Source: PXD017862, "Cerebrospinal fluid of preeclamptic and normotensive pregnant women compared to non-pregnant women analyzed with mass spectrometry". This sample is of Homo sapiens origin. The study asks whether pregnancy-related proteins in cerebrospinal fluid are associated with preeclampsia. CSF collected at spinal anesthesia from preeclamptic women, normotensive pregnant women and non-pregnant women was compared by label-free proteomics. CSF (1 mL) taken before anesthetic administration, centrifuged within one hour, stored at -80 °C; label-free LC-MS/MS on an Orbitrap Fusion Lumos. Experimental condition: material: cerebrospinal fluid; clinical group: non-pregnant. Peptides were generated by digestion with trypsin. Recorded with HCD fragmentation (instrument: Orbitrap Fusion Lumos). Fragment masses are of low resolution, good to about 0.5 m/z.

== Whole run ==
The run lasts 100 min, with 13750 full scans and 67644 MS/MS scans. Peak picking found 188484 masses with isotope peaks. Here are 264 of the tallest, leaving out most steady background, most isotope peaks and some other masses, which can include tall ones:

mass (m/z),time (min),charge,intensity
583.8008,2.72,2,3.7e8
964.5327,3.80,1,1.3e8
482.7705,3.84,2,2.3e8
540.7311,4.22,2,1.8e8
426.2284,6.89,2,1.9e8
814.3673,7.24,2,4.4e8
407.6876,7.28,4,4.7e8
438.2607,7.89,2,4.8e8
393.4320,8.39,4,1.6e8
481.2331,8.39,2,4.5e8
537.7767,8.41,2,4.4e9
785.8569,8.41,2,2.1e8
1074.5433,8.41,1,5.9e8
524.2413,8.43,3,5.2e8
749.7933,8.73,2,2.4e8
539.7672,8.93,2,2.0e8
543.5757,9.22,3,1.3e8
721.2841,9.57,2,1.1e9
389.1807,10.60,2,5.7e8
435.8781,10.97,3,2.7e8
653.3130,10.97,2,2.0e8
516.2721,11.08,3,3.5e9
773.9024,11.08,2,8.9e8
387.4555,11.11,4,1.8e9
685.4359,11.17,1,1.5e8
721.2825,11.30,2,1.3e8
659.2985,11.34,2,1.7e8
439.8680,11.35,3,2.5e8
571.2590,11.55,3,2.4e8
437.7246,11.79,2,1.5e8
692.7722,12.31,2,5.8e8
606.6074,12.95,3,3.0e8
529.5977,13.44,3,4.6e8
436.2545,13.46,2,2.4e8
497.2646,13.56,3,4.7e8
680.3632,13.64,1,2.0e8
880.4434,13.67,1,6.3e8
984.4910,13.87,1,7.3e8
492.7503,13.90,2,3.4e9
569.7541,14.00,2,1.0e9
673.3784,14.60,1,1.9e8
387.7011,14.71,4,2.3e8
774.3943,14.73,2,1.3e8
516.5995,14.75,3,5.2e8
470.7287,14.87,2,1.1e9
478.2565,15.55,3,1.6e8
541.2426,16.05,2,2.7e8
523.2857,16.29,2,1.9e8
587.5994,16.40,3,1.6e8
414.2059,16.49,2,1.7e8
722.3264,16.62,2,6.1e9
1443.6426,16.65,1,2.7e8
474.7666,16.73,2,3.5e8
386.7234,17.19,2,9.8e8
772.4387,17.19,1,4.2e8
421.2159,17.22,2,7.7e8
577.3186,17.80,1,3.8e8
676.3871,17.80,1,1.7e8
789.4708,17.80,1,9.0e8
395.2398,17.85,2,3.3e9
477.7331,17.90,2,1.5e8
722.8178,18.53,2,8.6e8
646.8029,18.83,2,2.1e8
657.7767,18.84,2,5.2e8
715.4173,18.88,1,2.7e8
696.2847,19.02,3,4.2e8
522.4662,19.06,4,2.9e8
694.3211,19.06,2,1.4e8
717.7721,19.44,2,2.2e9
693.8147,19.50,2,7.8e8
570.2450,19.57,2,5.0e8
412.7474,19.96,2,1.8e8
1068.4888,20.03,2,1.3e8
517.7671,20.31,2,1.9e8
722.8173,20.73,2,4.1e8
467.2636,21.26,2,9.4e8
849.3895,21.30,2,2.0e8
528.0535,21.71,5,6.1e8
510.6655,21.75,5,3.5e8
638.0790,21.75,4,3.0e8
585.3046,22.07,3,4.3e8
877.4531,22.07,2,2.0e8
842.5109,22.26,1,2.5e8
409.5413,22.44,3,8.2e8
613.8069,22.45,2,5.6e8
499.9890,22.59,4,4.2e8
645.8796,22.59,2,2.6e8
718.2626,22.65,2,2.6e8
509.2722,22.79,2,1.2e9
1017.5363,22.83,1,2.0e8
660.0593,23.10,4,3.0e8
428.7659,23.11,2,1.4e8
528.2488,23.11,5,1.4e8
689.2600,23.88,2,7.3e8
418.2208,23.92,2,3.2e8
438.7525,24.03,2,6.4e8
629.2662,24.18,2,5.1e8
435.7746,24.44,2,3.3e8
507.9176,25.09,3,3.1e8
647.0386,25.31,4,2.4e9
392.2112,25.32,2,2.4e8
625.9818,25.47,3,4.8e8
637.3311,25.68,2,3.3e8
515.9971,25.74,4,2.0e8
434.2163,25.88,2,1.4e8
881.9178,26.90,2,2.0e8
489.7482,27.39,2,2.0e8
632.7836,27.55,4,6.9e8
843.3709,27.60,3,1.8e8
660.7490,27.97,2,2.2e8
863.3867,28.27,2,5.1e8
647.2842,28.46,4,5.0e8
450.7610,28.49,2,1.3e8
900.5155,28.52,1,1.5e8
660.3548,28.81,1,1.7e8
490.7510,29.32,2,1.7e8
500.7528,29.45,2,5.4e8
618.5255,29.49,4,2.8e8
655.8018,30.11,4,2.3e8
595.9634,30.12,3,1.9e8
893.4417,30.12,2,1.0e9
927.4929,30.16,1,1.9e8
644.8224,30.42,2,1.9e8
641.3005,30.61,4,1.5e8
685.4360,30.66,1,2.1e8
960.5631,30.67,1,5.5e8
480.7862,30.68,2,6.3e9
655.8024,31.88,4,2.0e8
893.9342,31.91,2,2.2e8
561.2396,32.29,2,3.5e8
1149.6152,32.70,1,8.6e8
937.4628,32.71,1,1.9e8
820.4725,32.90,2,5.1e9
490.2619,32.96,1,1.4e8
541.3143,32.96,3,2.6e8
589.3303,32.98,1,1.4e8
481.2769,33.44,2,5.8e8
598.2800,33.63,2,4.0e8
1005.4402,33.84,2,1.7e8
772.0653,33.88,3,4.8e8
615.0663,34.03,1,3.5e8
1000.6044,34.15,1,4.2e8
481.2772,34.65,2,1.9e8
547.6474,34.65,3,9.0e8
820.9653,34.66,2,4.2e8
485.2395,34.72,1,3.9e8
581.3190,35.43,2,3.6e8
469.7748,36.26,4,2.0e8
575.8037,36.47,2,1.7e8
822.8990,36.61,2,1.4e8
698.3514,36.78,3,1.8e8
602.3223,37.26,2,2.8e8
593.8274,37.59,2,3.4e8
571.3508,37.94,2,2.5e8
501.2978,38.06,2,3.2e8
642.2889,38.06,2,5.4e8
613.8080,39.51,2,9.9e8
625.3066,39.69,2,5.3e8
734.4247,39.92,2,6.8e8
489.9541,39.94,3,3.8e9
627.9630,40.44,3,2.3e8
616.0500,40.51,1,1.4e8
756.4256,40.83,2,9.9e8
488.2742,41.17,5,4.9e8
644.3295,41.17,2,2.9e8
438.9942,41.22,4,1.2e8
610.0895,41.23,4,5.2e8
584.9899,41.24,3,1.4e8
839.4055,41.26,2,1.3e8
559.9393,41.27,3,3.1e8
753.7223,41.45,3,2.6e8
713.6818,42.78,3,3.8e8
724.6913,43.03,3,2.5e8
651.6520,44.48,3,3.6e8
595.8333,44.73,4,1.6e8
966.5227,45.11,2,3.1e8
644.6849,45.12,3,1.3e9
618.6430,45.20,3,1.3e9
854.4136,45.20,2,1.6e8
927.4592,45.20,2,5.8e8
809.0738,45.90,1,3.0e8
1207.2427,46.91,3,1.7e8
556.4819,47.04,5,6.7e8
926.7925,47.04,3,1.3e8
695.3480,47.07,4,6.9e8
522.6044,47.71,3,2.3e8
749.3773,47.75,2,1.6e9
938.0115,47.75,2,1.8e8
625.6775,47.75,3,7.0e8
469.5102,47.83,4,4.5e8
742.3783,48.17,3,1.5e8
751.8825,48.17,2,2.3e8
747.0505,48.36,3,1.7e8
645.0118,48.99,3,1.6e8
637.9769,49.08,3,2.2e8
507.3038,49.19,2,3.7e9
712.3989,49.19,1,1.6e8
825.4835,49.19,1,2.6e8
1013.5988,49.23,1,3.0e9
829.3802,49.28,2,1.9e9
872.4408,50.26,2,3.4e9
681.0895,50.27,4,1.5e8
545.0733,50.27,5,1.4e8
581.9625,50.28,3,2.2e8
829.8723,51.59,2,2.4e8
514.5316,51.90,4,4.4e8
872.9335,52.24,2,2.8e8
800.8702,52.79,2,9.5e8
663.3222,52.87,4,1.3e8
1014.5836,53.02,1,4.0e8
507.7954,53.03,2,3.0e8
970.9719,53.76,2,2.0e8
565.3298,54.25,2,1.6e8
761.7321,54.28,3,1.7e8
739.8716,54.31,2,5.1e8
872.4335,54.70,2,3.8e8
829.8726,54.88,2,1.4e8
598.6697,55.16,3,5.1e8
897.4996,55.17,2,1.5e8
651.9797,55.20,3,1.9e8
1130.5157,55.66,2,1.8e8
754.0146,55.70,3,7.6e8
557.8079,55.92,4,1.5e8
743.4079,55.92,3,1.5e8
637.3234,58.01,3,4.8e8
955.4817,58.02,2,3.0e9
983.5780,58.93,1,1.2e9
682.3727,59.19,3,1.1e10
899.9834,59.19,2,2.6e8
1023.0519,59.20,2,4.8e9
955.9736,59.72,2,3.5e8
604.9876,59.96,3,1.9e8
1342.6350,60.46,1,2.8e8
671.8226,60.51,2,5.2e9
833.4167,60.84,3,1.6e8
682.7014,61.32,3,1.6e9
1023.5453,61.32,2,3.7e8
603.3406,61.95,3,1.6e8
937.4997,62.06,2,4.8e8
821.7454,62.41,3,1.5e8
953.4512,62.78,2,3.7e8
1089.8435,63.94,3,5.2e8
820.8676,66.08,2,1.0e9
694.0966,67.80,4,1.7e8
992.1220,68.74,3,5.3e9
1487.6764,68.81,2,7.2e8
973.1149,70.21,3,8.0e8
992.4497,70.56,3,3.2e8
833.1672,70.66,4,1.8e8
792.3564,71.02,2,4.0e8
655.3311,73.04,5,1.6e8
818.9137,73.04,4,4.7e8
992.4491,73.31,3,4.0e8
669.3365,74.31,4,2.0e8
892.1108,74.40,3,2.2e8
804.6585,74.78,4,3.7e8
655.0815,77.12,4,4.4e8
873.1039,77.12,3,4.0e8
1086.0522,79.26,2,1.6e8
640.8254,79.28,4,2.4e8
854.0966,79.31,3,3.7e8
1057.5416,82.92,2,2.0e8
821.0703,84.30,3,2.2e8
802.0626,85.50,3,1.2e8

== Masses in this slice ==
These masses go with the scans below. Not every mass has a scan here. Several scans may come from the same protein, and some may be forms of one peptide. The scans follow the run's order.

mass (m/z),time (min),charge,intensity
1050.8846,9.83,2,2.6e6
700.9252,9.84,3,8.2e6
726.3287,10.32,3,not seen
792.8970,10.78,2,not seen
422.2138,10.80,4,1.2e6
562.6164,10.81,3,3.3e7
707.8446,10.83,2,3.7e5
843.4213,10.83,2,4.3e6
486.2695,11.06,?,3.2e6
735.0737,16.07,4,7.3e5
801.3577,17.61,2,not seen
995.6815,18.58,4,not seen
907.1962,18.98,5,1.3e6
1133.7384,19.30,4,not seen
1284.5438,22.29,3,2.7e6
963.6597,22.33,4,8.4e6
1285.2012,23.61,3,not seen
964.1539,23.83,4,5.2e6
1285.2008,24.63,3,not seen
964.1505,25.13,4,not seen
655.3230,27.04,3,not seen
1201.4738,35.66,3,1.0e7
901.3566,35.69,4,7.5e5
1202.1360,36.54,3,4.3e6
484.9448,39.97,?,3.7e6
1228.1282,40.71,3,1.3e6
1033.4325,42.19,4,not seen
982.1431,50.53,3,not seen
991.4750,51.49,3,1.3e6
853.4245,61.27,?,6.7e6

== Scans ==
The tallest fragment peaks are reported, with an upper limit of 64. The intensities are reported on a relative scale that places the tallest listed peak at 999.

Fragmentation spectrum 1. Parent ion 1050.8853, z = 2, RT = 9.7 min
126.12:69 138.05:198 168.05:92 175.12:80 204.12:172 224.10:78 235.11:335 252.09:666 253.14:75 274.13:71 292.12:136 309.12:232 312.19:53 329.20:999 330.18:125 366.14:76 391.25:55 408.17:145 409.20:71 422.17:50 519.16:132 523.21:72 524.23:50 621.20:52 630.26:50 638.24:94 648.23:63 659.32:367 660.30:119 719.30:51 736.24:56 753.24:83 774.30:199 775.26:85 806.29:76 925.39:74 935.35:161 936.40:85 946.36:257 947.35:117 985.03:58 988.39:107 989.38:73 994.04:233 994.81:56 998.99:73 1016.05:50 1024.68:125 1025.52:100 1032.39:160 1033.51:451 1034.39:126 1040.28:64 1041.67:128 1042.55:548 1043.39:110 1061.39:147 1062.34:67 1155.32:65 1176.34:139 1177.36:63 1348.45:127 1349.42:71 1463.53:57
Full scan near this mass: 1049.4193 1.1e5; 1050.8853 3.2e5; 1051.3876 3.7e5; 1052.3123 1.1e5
Ion assignments:
175.12 y1
329.20 y3
659.32 y7
774.30 y8
946.36 y10
1061.39 y11
1176.34 y12
1348.45 y14
1463.53 y15
994.04 y20 2+
252.09 b2
309.12 b3
408.17 b4
523.21 b5
638.24 b6
753.24 b7
1040.28 b10
1155.32 b11
312.19 y3-NH3
985.03 y20-H2O 2+
235.11 b2-NH3
292.12 b3-NH3
391.25 b4-NH3
621.20 b6-NH3
736.24 b7-NH3
224.10 a2
1041.67 prec-H2O 2+
660.30 y7 isotope
775.26 y8 isotope
947.35 y10 isotope
1062.34 y11 isotope
1177.36 y12 isotope
1349.42 y14 isotope
Suggested sequence: NHGVDDDGDDDGDDGGTDGPR
Match probability: 99%
Protein: SPARC-like protein 1 (SPARCL1, Q14515)

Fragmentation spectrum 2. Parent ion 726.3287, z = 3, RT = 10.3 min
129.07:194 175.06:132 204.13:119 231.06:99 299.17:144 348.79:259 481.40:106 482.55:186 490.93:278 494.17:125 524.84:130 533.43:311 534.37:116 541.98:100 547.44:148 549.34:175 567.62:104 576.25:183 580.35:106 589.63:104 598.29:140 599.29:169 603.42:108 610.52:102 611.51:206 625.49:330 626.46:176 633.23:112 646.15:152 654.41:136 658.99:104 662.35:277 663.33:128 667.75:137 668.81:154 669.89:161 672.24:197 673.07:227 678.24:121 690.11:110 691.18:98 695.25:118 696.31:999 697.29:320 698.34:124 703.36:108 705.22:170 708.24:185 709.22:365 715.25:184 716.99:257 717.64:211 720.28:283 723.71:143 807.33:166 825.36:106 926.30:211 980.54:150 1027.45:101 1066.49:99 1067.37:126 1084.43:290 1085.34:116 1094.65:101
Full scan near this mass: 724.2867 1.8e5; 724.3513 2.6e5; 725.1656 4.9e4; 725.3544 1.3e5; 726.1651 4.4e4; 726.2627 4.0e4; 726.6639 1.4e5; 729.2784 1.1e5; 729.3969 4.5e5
Ion assignments:
696.31 y6
348.79 y6 2+
825.36 y7
926.30 y8
1027.45 y9
1084.43 y10
494.17 b4
980.54 b8
490.93 b8 2+
547.44 b9 2+
678.24 y6-H2O
807.33 y7-H2O
599.29 y5 or y11 2+
697.29 y6 isotope
1085.34 y10 isotope
Suggested sequence: EKVHENENIGTTEPGEHQE
Match probability: 99%
Protein: SPARC-like protein 1 (SPARCL1, Q14515)

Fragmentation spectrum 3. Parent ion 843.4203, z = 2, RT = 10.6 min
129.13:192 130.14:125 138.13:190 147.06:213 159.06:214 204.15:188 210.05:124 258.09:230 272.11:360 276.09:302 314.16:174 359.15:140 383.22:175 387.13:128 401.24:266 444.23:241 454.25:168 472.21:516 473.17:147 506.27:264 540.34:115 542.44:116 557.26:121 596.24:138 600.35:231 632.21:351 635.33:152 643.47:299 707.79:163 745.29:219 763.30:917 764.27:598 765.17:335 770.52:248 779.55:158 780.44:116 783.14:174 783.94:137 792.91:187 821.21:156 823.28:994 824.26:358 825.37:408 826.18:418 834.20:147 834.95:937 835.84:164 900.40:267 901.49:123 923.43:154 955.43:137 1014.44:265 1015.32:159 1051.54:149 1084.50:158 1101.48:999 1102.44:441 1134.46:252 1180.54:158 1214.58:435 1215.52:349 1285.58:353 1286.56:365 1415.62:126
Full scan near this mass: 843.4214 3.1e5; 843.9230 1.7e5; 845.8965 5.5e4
Ion assignments:
147.06 y1
276.09 y2
506.27 y4
635.33 y5
763.30 y6
900.40 y7
1014.44 y8
1101.48 y9
1214.58 y10
1285.58 y11
643.47 y11 2+
707.79 y12 2+
792.91 y14 2+
159.06 b2
272.11 b3
401.24 b4
472.21 b5
923.43 b9
1051.54 b10
1180.54 b11
770.52 b14 2+
129.13 y1-H2O
258.09 y2-H2O
387.13 y3-H2O
745.29 y6-H2O
383.22 b4-H2O
454.25 b5-H2O
444.23 a5
557.26 a6
834.20 prec-H2O 2+
473.17 b5 isotope
901.49 y7 isotope
1015.32 y8 isotope
1102.44 y9 isotope
1215.52 y10 isotope
Suggested sequence: TGLEAISNHKETEEK
Match probability: 99%
Protein: SPARC-like protein 1 (SPARCL1, Q14515)

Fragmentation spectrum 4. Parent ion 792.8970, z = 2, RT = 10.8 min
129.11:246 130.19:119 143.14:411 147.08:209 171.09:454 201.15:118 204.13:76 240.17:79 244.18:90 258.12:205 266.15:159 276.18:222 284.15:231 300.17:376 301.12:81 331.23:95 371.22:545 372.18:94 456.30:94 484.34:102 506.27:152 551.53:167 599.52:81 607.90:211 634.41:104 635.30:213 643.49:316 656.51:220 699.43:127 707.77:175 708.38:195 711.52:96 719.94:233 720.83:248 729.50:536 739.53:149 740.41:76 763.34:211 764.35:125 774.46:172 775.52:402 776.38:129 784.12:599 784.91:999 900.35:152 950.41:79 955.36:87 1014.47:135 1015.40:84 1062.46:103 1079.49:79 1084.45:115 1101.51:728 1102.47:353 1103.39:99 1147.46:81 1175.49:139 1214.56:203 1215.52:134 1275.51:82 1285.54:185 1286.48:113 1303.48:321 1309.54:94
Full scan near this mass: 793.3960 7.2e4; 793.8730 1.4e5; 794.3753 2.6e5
Relative to scan 3, this peptide measures about 101.05 Da lighter. Shared peaks include scan 3's y6, y7, y8, y9, y10, y11, y11 2+ and y12 2+. Moved by the same mass: that scan's b3 to 171.09 (b2 here), b4 to 300.17 (b3 here), b5 to 371.22 (b4 here), b10 to 950.41 (b9 here), b11 to 1079.49 (b10 here).
Ion assignments:
147.08 y1
276.18 y2
506.27 y4
635.30 y5
763.34 y6
900.35 y7
1014.47 y8
1101.51 y9
551.53 y9 2+
1214.56 y10
607.90 y10 2+
1285.54 y11
643.49 y11 2+
707.77 y12 2+
171.09 b2
300.17 b3
371.22 b4
484.34 b5
950.41 b9
1079.49 b10
1309.54 b12
719.94 b13 2+
129.11 y1-H2O
258.12 y2-H2O
1084.45 y9-NH3
1062.46 b10-NH3
143.14 a2
456.30 a5
784.12 prec-H2O 2+
372.18 b4 isotope
764.35 y6 isotope
1015.40 y8 isotope
1102.47 y9 isotope
1215.52 y10 isotope
1286.48 y11 isotope
Suggested sequence: GLEAISNHKETEEK
Match probability: 99%
Protein: SPARC-like protein 1 (SPARCL1, Q14515)

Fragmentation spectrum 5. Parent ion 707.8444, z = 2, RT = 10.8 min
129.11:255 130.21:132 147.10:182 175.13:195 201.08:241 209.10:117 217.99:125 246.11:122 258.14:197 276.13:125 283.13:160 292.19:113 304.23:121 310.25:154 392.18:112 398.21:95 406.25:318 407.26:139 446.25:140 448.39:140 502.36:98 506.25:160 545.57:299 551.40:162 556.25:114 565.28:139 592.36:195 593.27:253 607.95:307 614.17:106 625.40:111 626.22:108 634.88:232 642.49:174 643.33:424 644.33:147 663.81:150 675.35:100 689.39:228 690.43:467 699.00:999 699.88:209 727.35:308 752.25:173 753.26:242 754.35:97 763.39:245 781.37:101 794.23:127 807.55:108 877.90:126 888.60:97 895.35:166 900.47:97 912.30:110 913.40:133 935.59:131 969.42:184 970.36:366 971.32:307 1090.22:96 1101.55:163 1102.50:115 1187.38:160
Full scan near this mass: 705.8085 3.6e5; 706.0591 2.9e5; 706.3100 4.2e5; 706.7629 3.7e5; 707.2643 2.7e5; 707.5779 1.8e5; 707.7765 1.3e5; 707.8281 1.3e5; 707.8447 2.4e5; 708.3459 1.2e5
Compared with scan 4, this peptide measures about 170.11 Da lighter. Recurring here: that scan's y2, y4, y6, y7, y9, y9 2+, y10 2+ and y11 2+. Shifted by that mass: scan 4's b4 to 201.08 (b2 here).
Ion assignments:
147.10 y1
276.13 y2
506.25 y4
763.39 y6
900.47 y7
1101.55 y9
551.40 y9 2+
607.95 y10 2+
643.33 y11 2+
201.08 b2
129.11 y1-H2O
258.14 y2-H2O
699.00 prec-H2O 2+
1102.50 y9 isotope
Suggested sequence: EAISNHKETEEK
Match probability: 99%
Protein: SPARC-like protein 1 (SPARCL1, Q14515)

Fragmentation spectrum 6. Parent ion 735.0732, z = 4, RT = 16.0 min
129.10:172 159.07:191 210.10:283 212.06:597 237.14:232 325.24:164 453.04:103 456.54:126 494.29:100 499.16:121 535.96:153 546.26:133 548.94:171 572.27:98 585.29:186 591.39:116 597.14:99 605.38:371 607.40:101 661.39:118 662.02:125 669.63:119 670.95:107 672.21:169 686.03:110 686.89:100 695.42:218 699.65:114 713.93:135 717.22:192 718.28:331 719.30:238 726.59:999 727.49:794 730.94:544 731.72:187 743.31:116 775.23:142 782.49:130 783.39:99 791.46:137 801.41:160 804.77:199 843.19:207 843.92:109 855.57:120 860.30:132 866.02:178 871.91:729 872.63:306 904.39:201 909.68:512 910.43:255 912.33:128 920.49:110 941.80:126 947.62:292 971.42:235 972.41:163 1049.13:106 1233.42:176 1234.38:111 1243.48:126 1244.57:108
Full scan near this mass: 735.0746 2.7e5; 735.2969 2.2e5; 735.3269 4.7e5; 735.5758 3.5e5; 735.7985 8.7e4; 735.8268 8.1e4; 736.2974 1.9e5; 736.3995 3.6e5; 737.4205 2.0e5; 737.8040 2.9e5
Ion assignments:
546.26 y4
661.39 y5
775.23 y6
912.33 y7
535.96 y9 2+
585.29 y10 2+
726.59 y13 2+
791.46 y14 2+
855.57 y15 2+
1049.13 y18 2+
871.91 y23 3+
909.68 y24 3+
947.62 y25 3+
212.06 b2
325.24 b3
743.31 b13 2+
730.94 prec-H2O 4+
Suggested sequence: PNISNGEEEEEKEPGEVGTHNDNQER
Match probability: 99%
Protein: SPARC-like protein 1 (SPARCL1, Q14515)

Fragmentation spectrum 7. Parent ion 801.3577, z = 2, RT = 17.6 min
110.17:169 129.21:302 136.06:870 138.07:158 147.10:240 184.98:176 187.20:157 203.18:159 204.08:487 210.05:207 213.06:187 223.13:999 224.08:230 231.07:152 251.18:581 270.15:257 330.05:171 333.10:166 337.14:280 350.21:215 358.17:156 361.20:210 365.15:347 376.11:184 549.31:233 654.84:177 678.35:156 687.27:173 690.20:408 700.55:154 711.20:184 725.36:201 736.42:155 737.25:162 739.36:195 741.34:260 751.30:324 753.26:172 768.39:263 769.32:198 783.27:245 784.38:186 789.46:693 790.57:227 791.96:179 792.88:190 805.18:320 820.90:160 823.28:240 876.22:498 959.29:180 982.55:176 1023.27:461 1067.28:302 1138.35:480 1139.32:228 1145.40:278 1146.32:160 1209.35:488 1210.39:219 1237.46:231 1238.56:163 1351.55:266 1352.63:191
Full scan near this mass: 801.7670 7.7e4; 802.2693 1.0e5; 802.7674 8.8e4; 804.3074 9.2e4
Ion assignments:
147.10 y1
204.08 y2
333.10 y3
549.31 y5
678.35 y6
1351.55 y11
251.18 b2
361.20 b3-H2O
223.13 a2
1352.63 y11 isotope
Suggested sequence: HIQETEWQ(deam)SQ(deam)EGK
Match probability: 80%
Not ruled out: HIQ(deam)ETEWQSQ(deam)EGK (prob. 10%)
Protein: SPARC-like protein 1 (SPARCL1, Q14515)

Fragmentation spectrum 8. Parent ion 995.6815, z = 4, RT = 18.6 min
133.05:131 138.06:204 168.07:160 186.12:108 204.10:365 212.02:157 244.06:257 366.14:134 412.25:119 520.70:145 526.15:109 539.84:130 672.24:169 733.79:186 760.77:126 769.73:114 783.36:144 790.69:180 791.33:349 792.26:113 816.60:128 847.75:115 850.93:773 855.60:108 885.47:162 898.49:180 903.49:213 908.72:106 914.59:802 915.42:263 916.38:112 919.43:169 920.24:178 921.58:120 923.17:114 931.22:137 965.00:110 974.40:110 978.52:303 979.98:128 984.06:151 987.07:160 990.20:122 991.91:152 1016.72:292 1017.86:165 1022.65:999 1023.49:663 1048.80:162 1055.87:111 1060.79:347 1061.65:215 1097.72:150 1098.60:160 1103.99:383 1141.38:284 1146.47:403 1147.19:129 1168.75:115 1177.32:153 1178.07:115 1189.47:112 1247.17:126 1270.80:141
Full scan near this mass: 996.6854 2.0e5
Ion assignments:
903.49 y7
520.70 y8 2+
1141.38 y9
791.33 y14 2+
855.60 y15 2+
919.43 y16 2+
984.06 y17 2+
1048.80 y18 2+
1270.80 y22 2+
914.59 y24 3+
990.20 y26 3+
1022.65 y27 3+
1060.79 y28 3+
1146.47 y30 3+
1189.47 y31 3+
244.06 b2
672.24 b6
526.15 b5-NH3
783.36 b7-NH3
885.47 y7-H2O or y23 3+
1103.99 y19-H2O 2+ or y29 3+
Suggested sequence: DQGNQEQDPNISNGEEEEEKEPGEVGTHNDNQERK
Match probability: 99%
Protein: SPARC-like protein 1 (SPARCL1, Q14515)

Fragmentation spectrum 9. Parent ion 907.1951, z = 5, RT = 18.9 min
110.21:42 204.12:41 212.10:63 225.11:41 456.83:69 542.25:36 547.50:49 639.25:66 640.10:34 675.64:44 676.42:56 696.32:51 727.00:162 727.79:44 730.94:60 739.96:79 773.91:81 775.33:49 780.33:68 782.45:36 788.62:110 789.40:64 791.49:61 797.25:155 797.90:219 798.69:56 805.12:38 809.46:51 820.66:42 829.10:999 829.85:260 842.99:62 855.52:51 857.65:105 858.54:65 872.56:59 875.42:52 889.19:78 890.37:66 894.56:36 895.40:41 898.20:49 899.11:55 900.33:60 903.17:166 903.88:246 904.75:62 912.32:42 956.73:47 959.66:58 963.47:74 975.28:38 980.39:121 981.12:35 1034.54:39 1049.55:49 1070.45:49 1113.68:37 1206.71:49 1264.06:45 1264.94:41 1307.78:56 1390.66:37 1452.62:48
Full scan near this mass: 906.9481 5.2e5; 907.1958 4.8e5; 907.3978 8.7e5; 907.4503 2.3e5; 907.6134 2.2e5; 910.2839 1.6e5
Ion assignments:
775.33 y6
912.32 y7
456.83 y7 2+
1070.45 y9
1452.62 y13
727.00 y13 2+
791.49 y14 2+
1206.71 y21 2+
1264.06 y22 2+
1307.78 y23 2+
980.39 y26 3+
225.11 b2
739.96 b13 2+
797.25 b14 2+
903.17 b16 2+
895.40 y7-NH3
788.62 b14-H2O 2+
Suggested sequence: HSQGLRDQGNQEQDPNISN(deam)GEEEEEKEPGEVGTHNDNQER with an M+1 precursor
Match probability: 65%
Not ruled out: HSQ(deam)GLRDQGNQEQDPNISN(deam)GEEEEEKEPGEVGTHNDNQER (prob. 5%); HSQGLRDQ(deam)GNQEQDPNISN(deam)GEEEEEKEPGEVGTHNDNQER (prob. 5%)
Protein: SPARC-like protein 1 (SPARCL1, Q14515), if the peptide is right

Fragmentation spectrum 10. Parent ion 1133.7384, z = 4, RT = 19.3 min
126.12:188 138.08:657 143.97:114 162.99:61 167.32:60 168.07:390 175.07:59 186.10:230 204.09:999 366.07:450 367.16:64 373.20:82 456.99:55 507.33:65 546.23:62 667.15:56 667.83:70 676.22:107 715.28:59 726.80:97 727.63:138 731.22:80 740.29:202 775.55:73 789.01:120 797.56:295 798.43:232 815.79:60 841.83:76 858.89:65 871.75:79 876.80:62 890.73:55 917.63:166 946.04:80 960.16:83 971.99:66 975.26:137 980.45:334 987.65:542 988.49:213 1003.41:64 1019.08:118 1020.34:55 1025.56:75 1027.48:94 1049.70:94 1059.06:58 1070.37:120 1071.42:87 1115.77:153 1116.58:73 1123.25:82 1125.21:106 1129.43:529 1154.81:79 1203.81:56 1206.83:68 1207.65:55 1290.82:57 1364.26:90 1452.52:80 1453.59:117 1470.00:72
Ion assignments:
175.07 y1
546.23 y4
775.55 y6
456.99 y7 2+
507.33 y8 2+
1070.37 y9
1452.52 y13
1206.83 y21 2+
1364.26 y24 2+
1470.00 y26 2+
980.45 b9
676.22 b12 2+
740.29 b13 2+
960.16 b17 2+
1003.41 b18 2+
1027.48 b27 3+
1453.59 b39 3+
789.01 b14-H2O 2+
726.80 y13 2+ or b20 3+
1129.43 prec-H2O 4+
1071.42 y9 isotope
Suggested sequence: HSQGLRDQ(deam)GNQEQDPNISN(deam)GEEEEEKEPGEVGTHNDNQER
Match probability: 30%
Not ruled out: HSQ(deam)GLRDQGNQEQDPNISN(deam)GEEEEEKEPGEVGTHNDNQER (prob. 30%); HSQGLRDQGNQ(deam)EQDPNISN(deam)GEEEEEKEPGEVGTHNDNQER (prob. 5%)
Protein: SPARC-like protein 1 (SPARCL1, Q14515), if the peptide is right

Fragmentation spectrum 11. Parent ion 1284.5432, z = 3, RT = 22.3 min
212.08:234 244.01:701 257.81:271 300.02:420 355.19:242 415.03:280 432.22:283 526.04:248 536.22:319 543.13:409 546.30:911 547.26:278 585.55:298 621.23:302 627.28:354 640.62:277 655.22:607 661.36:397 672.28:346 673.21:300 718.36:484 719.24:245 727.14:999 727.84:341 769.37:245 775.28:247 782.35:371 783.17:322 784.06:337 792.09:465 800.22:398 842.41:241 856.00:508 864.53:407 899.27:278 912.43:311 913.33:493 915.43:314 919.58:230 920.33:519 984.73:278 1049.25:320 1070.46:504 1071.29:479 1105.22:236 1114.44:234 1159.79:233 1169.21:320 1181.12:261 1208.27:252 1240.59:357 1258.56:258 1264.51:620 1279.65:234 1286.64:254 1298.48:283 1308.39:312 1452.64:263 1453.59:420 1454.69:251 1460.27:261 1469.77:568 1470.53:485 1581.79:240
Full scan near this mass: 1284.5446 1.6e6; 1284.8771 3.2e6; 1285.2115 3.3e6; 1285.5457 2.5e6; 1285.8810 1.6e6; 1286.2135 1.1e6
Relative to scan 8, the neutral mass is about 128.09 Da lighter. Recurring here: scan 8's b2 and b6. Moved by the same mass, divided by the ion's charge: scan 8's y7 to 775.28 (y6 here), y18 2+ to 984.73 (y17 2+ here).
Ion assignments:
432.22 y3
546.30 y4
661.36 y5
775.28 y6
912.43 y7
1070.46 y9
585.55 y10 2+
1298.48 y11
1452.64 y13
1581.79 y14
984.73 y17 2+
1049.25 y18 2+
244.01 b2
415.03 b4
543.13 b5
672.28 b6
800.22 b7
915.43 b8
1460.27 y26-H2O 2+
526.04 b5-NH3
782.35 b7-H2O
547.26 y4 isotope
Suggested sequence: DQGNQEQDPNISNGEEEEEKEPGEVGTHNDNQER
Match probability: 99%
Protein: SPARC-like protein 1 (SPARCL1, Q14515)

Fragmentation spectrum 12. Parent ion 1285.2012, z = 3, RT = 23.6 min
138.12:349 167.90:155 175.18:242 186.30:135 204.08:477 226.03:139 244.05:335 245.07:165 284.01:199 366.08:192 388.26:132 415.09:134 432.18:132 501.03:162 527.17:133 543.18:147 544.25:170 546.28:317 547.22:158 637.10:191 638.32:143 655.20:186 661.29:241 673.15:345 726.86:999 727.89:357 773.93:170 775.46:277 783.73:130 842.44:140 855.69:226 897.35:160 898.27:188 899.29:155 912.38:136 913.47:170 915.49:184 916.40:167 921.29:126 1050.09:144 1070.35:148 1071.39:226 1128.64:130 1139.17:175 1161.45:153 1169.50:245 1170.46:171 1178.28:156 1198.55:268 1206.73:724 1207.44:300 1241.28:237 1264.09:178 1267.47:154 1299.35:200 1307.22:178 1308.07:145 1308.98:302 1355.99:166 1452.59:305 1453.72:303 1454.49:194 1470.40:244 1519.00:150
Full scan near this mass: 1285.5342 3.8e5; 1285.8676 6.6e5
Relative to scan 11, this peptide measures about 1.97 Da heavier. The peaks in common include scan 11's b4, y3, y4, y5, y6, y7, y9 and y13.
Ion assignments:
175.18 y1
432.18 y3
546.28 y4
661.29 y5
775.46 y6
388.26 y6 2+
912.38 y7
1070.35 y9
1169.50 y10
1452.59 y13
726.86 y13 2+
1178.28 y20 2+
1206.73 y21 2+
1264.09 y22 2+
244.05 b2
415.09 b4
544.25 b5
673.15 b6
226.03 b2-H2O
284.01 b3-NH3
527.17 b5-NH3
655.20 b6-H2O
898.27 b8-H2O
1170.46 y10 isotope
1453.72 y13 isotope
Suggested sequence: DQGNQ(deam)EQDPNISN(deam)GEEEEEKEPGEVGTHNDNQER
Match probability: 70%
Not ruled out: DQ(deam)GNQEQDPNISN(deam)GEEEEEKEPGEVGTHNDNQER (prob. 5%); DQGNQ(deam)EQDPNISNGEEEEEKEPGEVGTHNDNQER with an M+1 precursor (prob. 5%); DQGNQ(deam)EQDPN(deam)ISNGEEEEEKEPGEVGTHNDNQER (prob. 5%)
Protein: SPARC-like protein 1 (SPARCL1, Q14515)

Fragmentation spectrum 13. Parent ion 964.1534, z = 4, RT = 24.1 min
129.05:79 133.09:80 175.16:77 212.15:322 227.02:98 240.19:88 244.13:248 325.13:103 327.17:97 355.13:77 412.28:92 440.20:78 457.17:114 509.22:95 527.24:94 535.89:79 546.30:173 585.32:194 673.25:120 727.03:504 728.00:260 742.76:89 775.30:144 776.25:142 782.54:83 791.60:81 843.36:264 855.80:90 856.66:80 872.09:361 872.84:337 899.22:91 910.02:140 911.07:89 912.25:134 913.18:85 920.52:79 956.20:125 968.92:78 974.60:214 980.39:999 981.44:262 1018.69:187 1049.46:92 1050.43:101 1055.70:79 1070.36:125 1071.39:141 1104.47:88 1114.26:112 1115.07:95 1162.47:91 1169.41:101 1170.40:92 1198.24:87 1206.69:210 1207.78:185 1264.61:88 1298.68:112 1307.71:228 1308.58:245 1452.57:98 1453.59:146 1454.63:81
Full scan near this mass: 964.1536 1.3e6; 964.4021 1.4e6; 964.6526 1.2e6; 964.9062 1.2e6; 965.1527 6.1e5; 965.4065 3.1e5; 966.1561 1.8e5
Ion assignments:
175.16 y1
546.30 y4
776.25 y6
457.17 y7 2+
1071.39 y9
1453.59 y13
920.52 y16 2+
1049.46 y18 2+
1114.26 y19 2+
1307.71 y23 2+
872.09 y23 3+
910.02 y24 3+
980.39 y26 3+
1018.69 y27 3+
244.13 b2
673.25 b6
1169.41 y20-H2O 2+
1298.68 y23-H2O 2+
227.02 b2-NH3
899.22 b8-NH3
1454.63 y13 isotope
Suggested sequence: DQGNQ(deam)EQDPNISNGEEEEEKEPGEVGTHN(deam)DNQER
Match probability: 25%
Not ruled out: DQGN(deam)QEQDPNISNGEEEEEKEPGEVGTHN(deam)DNQER (prob. 20%); DQGNQEQDPNISNGEEEEEKEPGEVGTHN(deam)DNQER with an M+1 precursor (prob. 10%); DQGNQEQDPNISN(deam)GEEEEEKEPGEVGTHN(deam)DNQER (prob. 10%)
Protein: SPARC-like protein 1 (SPARCL1, Q14515), if the peptide is right

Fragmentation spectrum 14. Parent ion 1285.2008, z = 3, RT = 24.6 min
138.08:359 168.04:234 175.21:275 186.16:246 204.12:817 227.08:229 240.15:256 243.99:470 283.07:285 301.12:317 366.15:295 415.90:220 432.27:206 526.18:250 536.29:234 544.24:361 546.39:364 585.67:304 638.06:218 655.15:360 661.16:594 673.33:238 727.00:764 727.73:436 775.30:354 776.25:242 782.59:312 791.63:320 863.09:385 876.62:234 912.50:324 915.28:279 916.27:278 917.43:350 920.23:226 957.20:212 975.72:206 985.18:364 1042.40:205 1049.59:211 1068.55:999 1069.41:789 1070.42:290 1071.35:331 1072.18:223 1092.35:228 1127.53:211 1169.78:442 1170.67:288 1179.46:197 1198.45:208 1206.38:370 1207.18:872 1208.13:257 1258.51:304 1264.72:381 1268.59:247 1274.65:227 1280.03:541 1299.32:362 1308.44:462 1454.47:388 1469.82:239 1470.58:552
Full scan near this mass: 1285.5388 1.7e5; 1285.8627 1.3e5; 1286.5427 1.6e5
Ion assignments:
175.21 y1
432.27 y3
546.39 y4
661.16 y5
1071.35 y9
536.29 y9 2+
585.67 y10 2+
1299.32 y11
920.23 y16 2+
985.18 y17 2+
1049.59 y18 2+
1207.18 y21 2+
1469.82 y26 2+
243.99 b2
301.12 b3
415.90 b4
544.24 b5
673.33 b6
227.08 b2-NH3
283.07 b3-H2O
526.18 b5-H2O
655.15 b6-H2O
1127.53 b10 or b20-H2O 2+
1072.18 y9 isotope
Suggested sequence: DQGN(deam)QEQDPNISNGEEEEEKEPGEVGTHN(deam)DNQER
Match probability: 35%
Not ruled out: DQGN(deam)QEQDPNISN(deam)GEEEEEKEPGEVGTHNDNQER (prob. 35%); DQGNQ(deam)EQDPNISNGEEEEEKEPGEVGTHN(deam)DNQER (prob. 10%); DQGNQ(deam)EQDPNISN(deam)GEEEEEKEPGEVGTHNDNQER (prob. 10%)
Protein: SPARC-like protein 1 (SPARCL1, Q14515)

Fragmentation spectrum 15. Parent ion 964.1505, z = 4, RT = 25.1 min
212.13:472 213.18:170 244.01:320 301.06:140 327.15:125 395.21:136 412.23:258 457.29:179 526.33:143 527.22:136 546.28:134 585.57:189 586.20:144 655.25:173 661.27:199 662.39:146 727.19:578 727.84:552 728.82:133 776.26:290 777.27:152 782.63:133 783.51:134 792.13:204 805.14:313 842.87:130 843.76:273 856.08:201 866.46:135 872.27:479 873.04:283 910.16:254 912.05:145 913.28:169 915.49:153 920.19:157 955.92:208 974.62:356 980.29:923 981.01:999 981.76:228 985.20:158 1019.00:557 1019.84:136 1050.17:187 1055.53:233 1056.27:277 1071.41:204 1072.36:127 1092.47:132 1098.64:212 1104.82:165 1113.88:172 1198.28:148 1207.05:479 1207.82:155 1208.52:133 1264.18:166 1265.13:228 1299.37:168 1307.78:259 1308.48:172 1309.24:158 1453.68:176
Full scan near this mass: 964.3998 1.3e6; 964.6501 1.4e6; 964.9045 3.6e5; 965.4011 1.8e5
Compared with scan 11, this peptide measures about 1.97 Da heavier. Recurring here: scan 11's b2, b8, y4, y5 and y17 2+.
Ion assignments:
546.28 y4
661.27 y5
776.26 y6
913.28 y7
457.29 y7 2+
1071.41 y9
1299.37 y11
1453.68 y13
727.19 y13 2+
856.08 y15 2+
985.20 y17 2+
1113.88 y19 2+
1207.05 y21 2+
805.14 y21 3+
872.27 y23 3+
910.16 y24 3+
980.29 y26 3+
1019.00 y27 3+
244.01 b2
301.06 b3
915.49 b8
655.25 b6-NH3
1308.48 b12-H2O or y23 2+
777.27 y6 isotope
Suggested sequence: DQGNQEQDPNISN(deam)GEEEEEKEPGEVGTHN(deam)DNQER
Match probability: 50%
Not ruled out: DQGNQ(deam)EQDPNISNGEEEEEKEPGEVGTHN(deam)DNQER (prob. 15%); DQGNQEQDPN(deam)ISNGEEEEEKEPGEVGTHN(deam)DNQER (prob. 10%); DQGN(deam)QEQDPNISNGEEEEEKEPGEVGTHN(deam)DNQER (prob. 5%)
Protein: SPARC-like protein 1 (SPARCL1, Q14515)

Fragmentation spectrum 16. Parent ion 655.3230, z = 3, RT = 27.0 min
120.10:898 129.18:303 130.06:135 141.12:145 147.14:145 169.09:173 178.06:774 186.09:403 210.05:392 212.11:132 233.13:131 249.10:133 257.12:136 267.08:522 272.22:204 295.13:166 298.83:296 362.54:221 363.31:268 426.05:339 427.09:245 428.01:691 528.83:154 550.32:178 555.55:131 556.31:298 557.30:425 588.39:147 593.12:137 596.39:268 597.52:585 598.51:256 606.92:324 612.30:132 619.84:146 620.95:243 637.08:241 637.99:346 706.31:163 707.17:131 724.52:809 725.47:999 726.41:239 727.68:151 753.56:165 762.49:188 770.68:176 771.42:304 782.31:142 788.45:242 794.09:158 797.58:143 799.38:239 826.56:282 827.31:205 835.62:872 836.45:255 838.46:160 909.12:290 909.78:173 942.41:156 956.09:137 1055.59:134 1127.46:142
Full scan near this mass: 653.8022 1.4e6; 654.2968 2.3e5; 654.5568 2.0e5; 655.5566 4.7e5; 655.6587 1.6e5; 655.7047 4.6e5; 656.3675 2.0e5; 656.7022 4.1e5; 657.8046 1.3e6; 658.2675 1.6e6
Ion assignments:
147.14 y1
428.01 y7 2+
597.52 y10 2+
706.31 y12 2+
835.62 y14 2+
557.30 y14 3+
909.12 y15 2+
295.13 b2
909.78 b15 2+
606.92 b15 3+
129.18 y1-H2O
267.08 a2
120.10 immonium F
Suggested sequence: FFEECDPNKDKHITLK
Match probability: 45%
Protein: SPARC-like protein 1 (SPARCL1, Q14515), if the peptide is right

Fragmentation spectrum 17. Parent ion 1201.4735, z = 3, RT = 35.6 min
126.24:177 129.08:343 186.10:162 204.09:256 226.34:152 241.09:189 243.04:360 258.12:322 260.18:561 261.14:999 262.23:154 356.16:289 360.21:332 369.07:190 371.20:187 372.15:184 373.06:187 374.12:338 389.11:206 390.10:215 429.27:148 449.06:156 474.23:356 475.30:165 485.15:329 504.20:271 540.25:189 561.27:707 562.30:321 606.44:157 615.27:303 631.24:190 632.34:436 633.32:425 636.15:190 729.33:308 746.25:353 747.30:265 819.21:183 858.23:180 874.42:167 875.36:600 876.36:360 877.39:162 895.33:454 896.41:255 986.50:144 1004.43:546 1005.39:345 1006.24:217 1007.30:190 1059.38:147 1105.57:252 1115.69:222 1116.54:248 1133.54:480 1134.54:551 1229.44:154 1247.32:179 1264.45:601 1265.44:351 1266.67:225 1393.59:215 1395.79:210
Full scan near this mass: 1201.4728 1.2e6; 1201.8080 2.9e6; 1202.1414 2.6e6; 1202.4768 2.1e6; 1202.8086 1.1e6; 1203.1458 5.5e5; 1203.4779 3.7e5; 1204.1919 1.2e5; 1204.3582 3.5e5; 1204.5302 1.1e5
Ion assignments:
261.14 y2
360.21 y3
474.23 y4
561.27 y5
632.34 y6
746.25 y7
875.36 y8
1004.43 y9
1133.54 y10
1264.45 y11
1393.59 y12
260.18 b2
389.11 b3
504.20 b4
895.33 b7
1105.57 b19 2+
129.08 y1-H2O
729.33 y7-NH3
986.50 y9-H2O
1116.54 y10-NH3
371.20 b3-H2O
243.04 b2-NH3 or y2-H2O
615.27 y6-NH3 or b5-H2O
562.30 y5 isotope
876.36 y8 isotope
896.41 b7 isotope
1005.39 y9 isotope
1265.44 y11 isotope
Suggested sequence: MQEDEFDQGNQEQEDNSNAEMEEENASNVNK
Match probability: 99%
Protein: SPARC-like protein 1 (SPARCL1, Q14515)

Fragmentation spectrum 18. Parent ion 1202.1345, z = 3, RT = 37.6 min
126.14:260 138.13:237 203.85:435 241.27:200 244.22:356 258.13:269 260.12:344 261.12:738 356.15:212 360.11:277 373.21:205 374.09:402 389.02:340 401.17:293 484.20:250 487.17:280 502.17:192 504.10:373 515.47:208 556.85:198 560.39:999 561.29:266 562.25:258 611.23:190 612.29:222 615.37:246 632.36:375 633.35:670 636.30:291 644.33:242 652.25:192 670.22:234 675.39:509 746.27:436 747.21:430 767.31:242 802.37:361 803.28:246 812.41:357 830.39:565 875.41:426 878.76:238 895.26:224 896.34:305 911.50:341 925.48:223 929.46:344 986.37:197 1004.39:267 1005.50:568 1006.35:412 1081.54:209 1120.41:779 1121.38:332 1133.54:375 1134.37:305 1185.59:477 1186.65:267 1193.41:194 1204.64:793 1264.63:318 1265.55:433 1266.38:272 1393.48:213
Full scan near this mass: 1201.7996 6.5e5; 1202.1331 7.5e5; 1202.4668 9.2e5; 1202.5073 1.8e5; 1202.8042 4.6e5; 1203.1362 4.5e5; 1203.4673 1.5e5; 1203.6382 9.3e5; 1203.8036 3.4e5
Ion assignments:
261.12 y2
360.11 y3
561.29 y5
632.36 y6
746.27 y7
875.41 y8
1133.54 y10
1264.63 y11
1393.48 y12
260.12 b2
389.02 b3
504.10 b4
895.26 b7
986.37 y9-H2O
487.17 b4-NH3
1004.39 y9 or b17-H2O 2+
1134.37 y10 isotope
Suggested sequence: MQEDEFDQGN(deam)QEQEDNSNAEMEEENASNVNK with an M+1 precursor
Match probability: 35%
Not ruled out: MQEDEFDQGNQEQEDN(deam)SNAEMEEENASNVNK with an M+1 precursor (prob. 35%)
Protein: SPARC-like protein 1 (SPARCL1, Q14515), if the peptide is right

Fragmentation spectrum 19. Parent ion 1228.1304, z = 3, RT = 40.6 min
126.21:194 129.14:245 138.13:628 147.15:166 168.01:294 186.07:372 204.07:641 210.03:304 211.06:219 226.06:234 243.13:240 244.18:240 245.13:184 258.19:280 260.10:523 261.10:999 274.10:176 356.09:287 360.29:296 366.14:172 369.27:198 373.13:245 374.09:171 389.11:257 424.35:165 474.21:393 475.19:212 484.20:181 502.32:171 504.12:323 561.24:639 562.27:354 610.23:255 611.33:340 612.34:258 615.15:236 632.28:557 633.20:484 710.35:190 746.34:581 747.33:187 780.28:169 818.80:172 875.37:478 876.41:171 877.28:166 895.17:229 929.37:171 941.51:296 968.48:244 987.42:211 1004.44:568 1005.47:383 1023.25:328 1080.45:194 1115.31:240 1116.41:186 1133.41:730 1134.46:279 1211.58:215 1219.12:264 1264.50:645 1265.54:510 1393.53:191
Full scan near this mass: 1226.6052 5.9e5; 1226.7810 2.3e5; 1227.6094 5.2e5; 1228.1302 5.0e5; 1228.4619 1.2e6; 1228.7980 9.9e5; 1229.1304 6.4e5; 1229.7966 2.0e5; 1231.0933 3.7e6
Against scan 17, this peptide measures about 79.97 Da heavier. Shared peaks include scan 17's y5, y6, y7, y8, y9, y10, y11 and y12.
Ion assignments:
147.15 y1
261.10 y2
360.29 y3
474.21 y4
561.24 y5
632.28 y6
746.34 y7
875.37 y8
1004.44 y9
1133.41 y10
1264.50 y11
1393.53 y12
260.10 b2
389.11 b3
504.12 b4
780.28 b6
895.17 b7
1023.25 b8
1080.45 b9
129.14 y1-H2O
243.13 y2-H2O
987.42 y9-NH3
615.15 b5-H2O
747.33 y7 isotope
876.41 y8 isotope
1005.47 y9 isotope
1134.46 y10 isotope
1265.54 y11 isotope
Suggested sequence: MQEDEFDQGNQEQEDNS(ph)NAEMEEENASNVNK
Match probability: 85%
Protein: SPARC-like protein 1 (SPARCL1, Q14515)

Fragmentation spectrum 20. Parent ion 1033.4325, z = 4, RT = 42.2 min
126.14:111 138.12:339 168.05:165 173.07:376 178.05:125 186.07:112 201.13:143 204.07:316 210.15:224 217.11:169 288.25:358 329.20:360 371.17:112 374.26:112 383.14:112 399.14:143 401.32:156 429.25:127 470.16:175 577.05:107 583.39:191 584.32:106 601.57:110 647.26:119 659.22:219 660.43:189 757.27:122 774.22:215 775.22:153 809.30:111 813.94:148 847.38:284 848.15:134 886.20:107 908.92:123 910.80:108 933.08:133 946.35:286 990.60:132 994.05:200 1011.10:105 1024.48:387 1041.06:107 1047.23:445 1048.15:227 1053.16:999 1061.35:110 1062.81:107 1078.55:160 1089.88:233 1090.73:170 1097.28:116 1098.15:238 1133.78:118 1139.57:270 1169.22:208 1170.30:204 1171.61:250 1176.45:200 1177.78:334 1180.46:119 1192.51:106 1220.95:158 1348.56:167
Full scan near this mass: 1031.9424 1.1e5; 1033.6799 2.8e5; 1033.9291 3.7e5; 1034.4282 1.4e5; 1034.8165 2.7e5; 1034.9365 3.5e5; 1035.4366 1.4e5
Ion assignments:
329.20 y3
659.22 y7
774.22 y8
946.35 y10
1061.35 y11
1176.45 y12
1348.56 y14
994.05 y20 2+
1177.78 y23 2+
201.13 b2
288.25 b3
1169.22 b22 2+
757.27 y8-NH3
399.14 b4-H2O
470.16 b5-H2O
583.39 b6-H2O
173.07 a2
Suggested sequence: TVSEALLMEPTDDGNTTPRNHGVDDDGDDDGDDGGTDGPR with an M+2 precursor
Match probability: 70%
Not ruled out: TVSEALLMEPTDDGNTTPRN(deam)HGVDDDGDDDGDDGGTDGPR with an M+1 precursor (prob. 10%); TVSEALLMEPTDDGN(deam)TTPRNHGVDDDGDDDGDDGGTDGPR with an M+1 precursor (prob. 10%)
Protein: SPARC-like protein 1 (SPARCL1, Q14515)

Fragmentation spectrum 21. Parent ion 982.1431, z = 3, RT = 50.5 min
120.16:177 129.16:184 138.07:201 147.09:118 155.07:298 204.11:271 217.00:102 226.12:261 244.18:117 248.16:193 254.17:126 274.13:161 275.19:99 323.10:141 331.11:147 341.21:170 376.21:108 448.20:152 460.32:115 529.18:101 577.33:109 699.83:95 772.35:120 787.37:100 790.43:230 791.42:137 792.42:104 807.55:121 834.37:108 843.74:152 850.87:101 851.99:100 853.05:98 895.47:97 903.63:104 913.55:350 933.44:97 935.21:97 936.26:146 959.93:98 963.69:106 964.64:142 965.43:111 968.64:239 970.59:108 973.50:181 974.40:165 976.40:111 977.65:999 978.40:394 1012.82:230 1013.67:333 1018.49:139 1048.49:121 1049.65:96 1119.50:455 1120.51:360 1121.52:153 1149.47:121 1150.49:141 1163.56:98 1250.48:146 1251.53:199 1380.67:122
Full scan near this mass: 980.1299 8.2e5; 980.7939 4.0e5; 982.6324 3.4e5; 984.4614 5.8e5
Ion assignments:
147.09 y1
248.16 y2
448.20 y4
577.33 y5
834.37 y7
1150.49 y10
1251.53 y11
699.83 y12 2+
913.55 y17 2+
935.21 b8
1048.49 b9
1119.50 b10
1018.49 y9-NH3
1380.67 y12-H2O
976.40 prec-H2O 3+
120.16 immonium F
1049.65 b9 isotope
Suggested sequence: KLSENTDFLAPGVSSFTDSNQ(deam)QESITK
Match probability: 55%
Not ruled out: KLSENTDFLAPGVSSFTDSNQQ(deam)ESITK (prob. 30%)
Protein: SPARC-like protein 1 (SPARCL1, Q14515)

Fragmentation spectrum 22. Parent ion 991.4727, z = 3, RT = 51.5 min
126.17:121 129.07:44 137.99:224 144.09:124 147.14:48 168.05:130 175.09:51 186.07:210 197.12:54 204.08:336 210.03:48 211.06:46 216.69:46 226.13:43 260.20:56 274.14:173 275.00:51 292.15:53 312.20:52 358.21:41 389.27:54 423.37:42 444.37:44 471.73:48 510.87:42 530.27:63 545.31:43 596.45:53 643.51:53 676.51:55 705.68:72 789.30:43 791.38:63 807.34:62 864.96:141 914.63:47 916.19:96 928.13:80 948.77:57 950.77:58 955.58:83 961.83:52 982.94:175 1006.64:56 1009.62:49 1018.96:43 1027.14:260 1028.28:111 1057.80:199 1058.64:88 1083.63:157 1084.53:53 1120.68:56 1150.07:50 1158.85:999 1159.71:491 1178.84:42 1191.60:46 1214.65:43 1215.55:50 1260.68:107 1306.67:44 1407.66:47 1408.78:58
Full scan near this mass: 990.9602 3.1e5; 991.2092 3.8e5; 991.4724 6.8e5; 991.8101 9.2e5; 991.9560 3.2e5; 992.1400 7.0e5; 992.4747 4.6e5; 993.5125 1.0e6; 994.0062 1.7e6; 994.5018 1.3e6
Ion assignments:
175.09 y1
1191.60 y10
596.45 y10 2+
1306.67 y11
1407.66 y12
864.96 y15 2+
914.63 y16 2+
1027.14 y19 2+
1083.63 y20 2+
1214.65 y22 2+
444.37 b4
545.31 b5
807.34 b7
1120.68 b21 2+
312.20 b3-H2O
789.30 b7-H2O
Suggested sequence: LSENTDFLAPGVSSFTDSNQQ(deam)ESITKR
Match probability: 35%
Not ruled out: LSENTDFLAPGVSSFTDSNQ(deam)QESITKR (prob. 30%); LSENTDFLAPGVSSFTDSN(deam)QQESITKR (prob. 20%)
Protein: SPARC-like protein 1 (SPARCL1, Q14515)

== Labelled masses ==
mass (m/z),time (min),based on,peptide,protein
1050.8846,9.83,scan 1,NHGVDDDGDDDGDDGGTDGPR,SPARCL1
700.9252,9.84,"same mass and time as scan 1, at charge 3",NHGVDDDGDDDGDDGGTDGPR,SPARCL1
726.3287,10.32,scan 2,EKVHENENIGTTEPGEHQE,SPARCL1
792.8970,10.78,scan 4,GLEAISNHKETEEK,SPARCL1
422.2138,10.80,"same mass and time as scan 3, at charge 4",TGLEAISNHKETEEK,SPARCL1
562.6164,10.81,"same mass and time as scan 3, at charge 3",TGLEAISNHKETEEK,SPARCL1
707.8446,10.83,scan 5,EAISNHKETEEK,SPARCL1
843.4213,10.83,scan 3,TGLEAISNHKETEEK,SPARCL1
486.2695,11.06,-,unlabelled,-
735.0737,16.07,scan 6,PNISNGEEEEEKEPGEVGTHNDNQER,SPARCL1
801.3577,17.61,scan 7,HIQETEWQ(deam)SQ(deam)EGK (site uncertain),SPARCL1
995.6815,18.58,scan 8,DQGNQEQDPNISNGEEEEEKEPGEVGTHNDNQERK,SPARCL1
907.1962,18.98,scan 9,HSQGLRDQGNQEQDPNISN(deam)GEEEEEKEPGEVGTHNDNQER with an M+1 precursor (uncertain),"SPARCL1, if the peptide is right"
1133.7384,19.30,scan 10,HSQGLRDQ(deam)GNQEQDPNISN(deam)GEEEEEKEPGEVGTHNDNQER (only a guess),"SPARCL1, if the peptide is right"
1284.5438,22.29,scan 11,DQGNQEQDPNISNGEEEEEKEPGEVGTHNDNQER,SPARCL1
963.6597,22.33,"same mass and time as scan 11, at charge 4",DQGNQEQDPNISNGEEEEEKEPGEVGTHNDNQER,SPARCL1
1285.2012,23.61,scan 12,DQGNQ(deam)EQDPNISN(deam)GEEEEEKEPGEVGTHNDNQER (modification uncertain),SPARCL1
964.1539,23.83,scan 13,DQGNQ(deam)EQDPNISNGEEEEEKEPGEVGTHN(deam)DNQER (only a guess),"SPARCL1, if the peptide is right"
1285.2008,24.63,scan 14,DQGN(deam)QEQDPNISNGEEEEEKEPGEVGTHN(deam)DNQER (site uncertain),SPARCL1
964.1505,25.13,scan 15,DQGNQEQDPNISN(deam)GEEEEEKEPGEVGTHN(deam)DNQER (site uncertain),SPARCL1
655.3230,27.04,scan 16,FFEECDPNKDKHITLK (only a guess),"SPARCL1, if the peptide is right"
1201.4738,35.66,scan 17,MQEDEFDQGNQEQEDNSNAEMEEENASNVNK,SPARCL1
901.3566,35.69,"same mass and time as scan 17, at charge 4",MQEDEFDQGNQEQEDNSNAEMEEENASNVNK,SPARCL1
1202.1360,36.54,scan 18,MQEDEFDQGN(deam)QEQEDNSNAEMEEENASNVNK with an M+1 precursor (only a guess),"SPARCL1, if the peptide is right"
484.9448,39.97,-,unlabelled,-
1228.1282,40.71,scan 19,MQEDEFDQGNQEQEDNS(ph)NAEMEEENASNVNK,SPARCL1
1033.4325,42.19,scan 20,TVSEALLMEPTDDGNTTPRNHGVDDDGDDDGDDGGTDGPR with an M+2 precursor (uncertain),SPARCL1
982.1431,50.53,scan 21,KLSENTDFLAPGVSSFTDSNQ(deam)QESITK (site uncertain),SPARCL1
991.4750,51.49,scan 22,LSENTDFLAPGVSSFTDSNQQ(deam)ESITKR (site uncertain),SPARCL1
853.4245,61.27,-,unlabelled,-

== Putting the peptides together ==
- Scans 1, 2, 3, 4, 5, 6, 7, 8, 11, 12, 14, 15, 17, 19, 20, 21 and 22: 13 peptides of SPARC-like protein 1 (SPARCL1, Q14515). These scans cover residues 133-160, 187-221, 256-354 and 388-406 of its 664 residues. Scans 9, 10, 13, 16 and 18 may belong here too.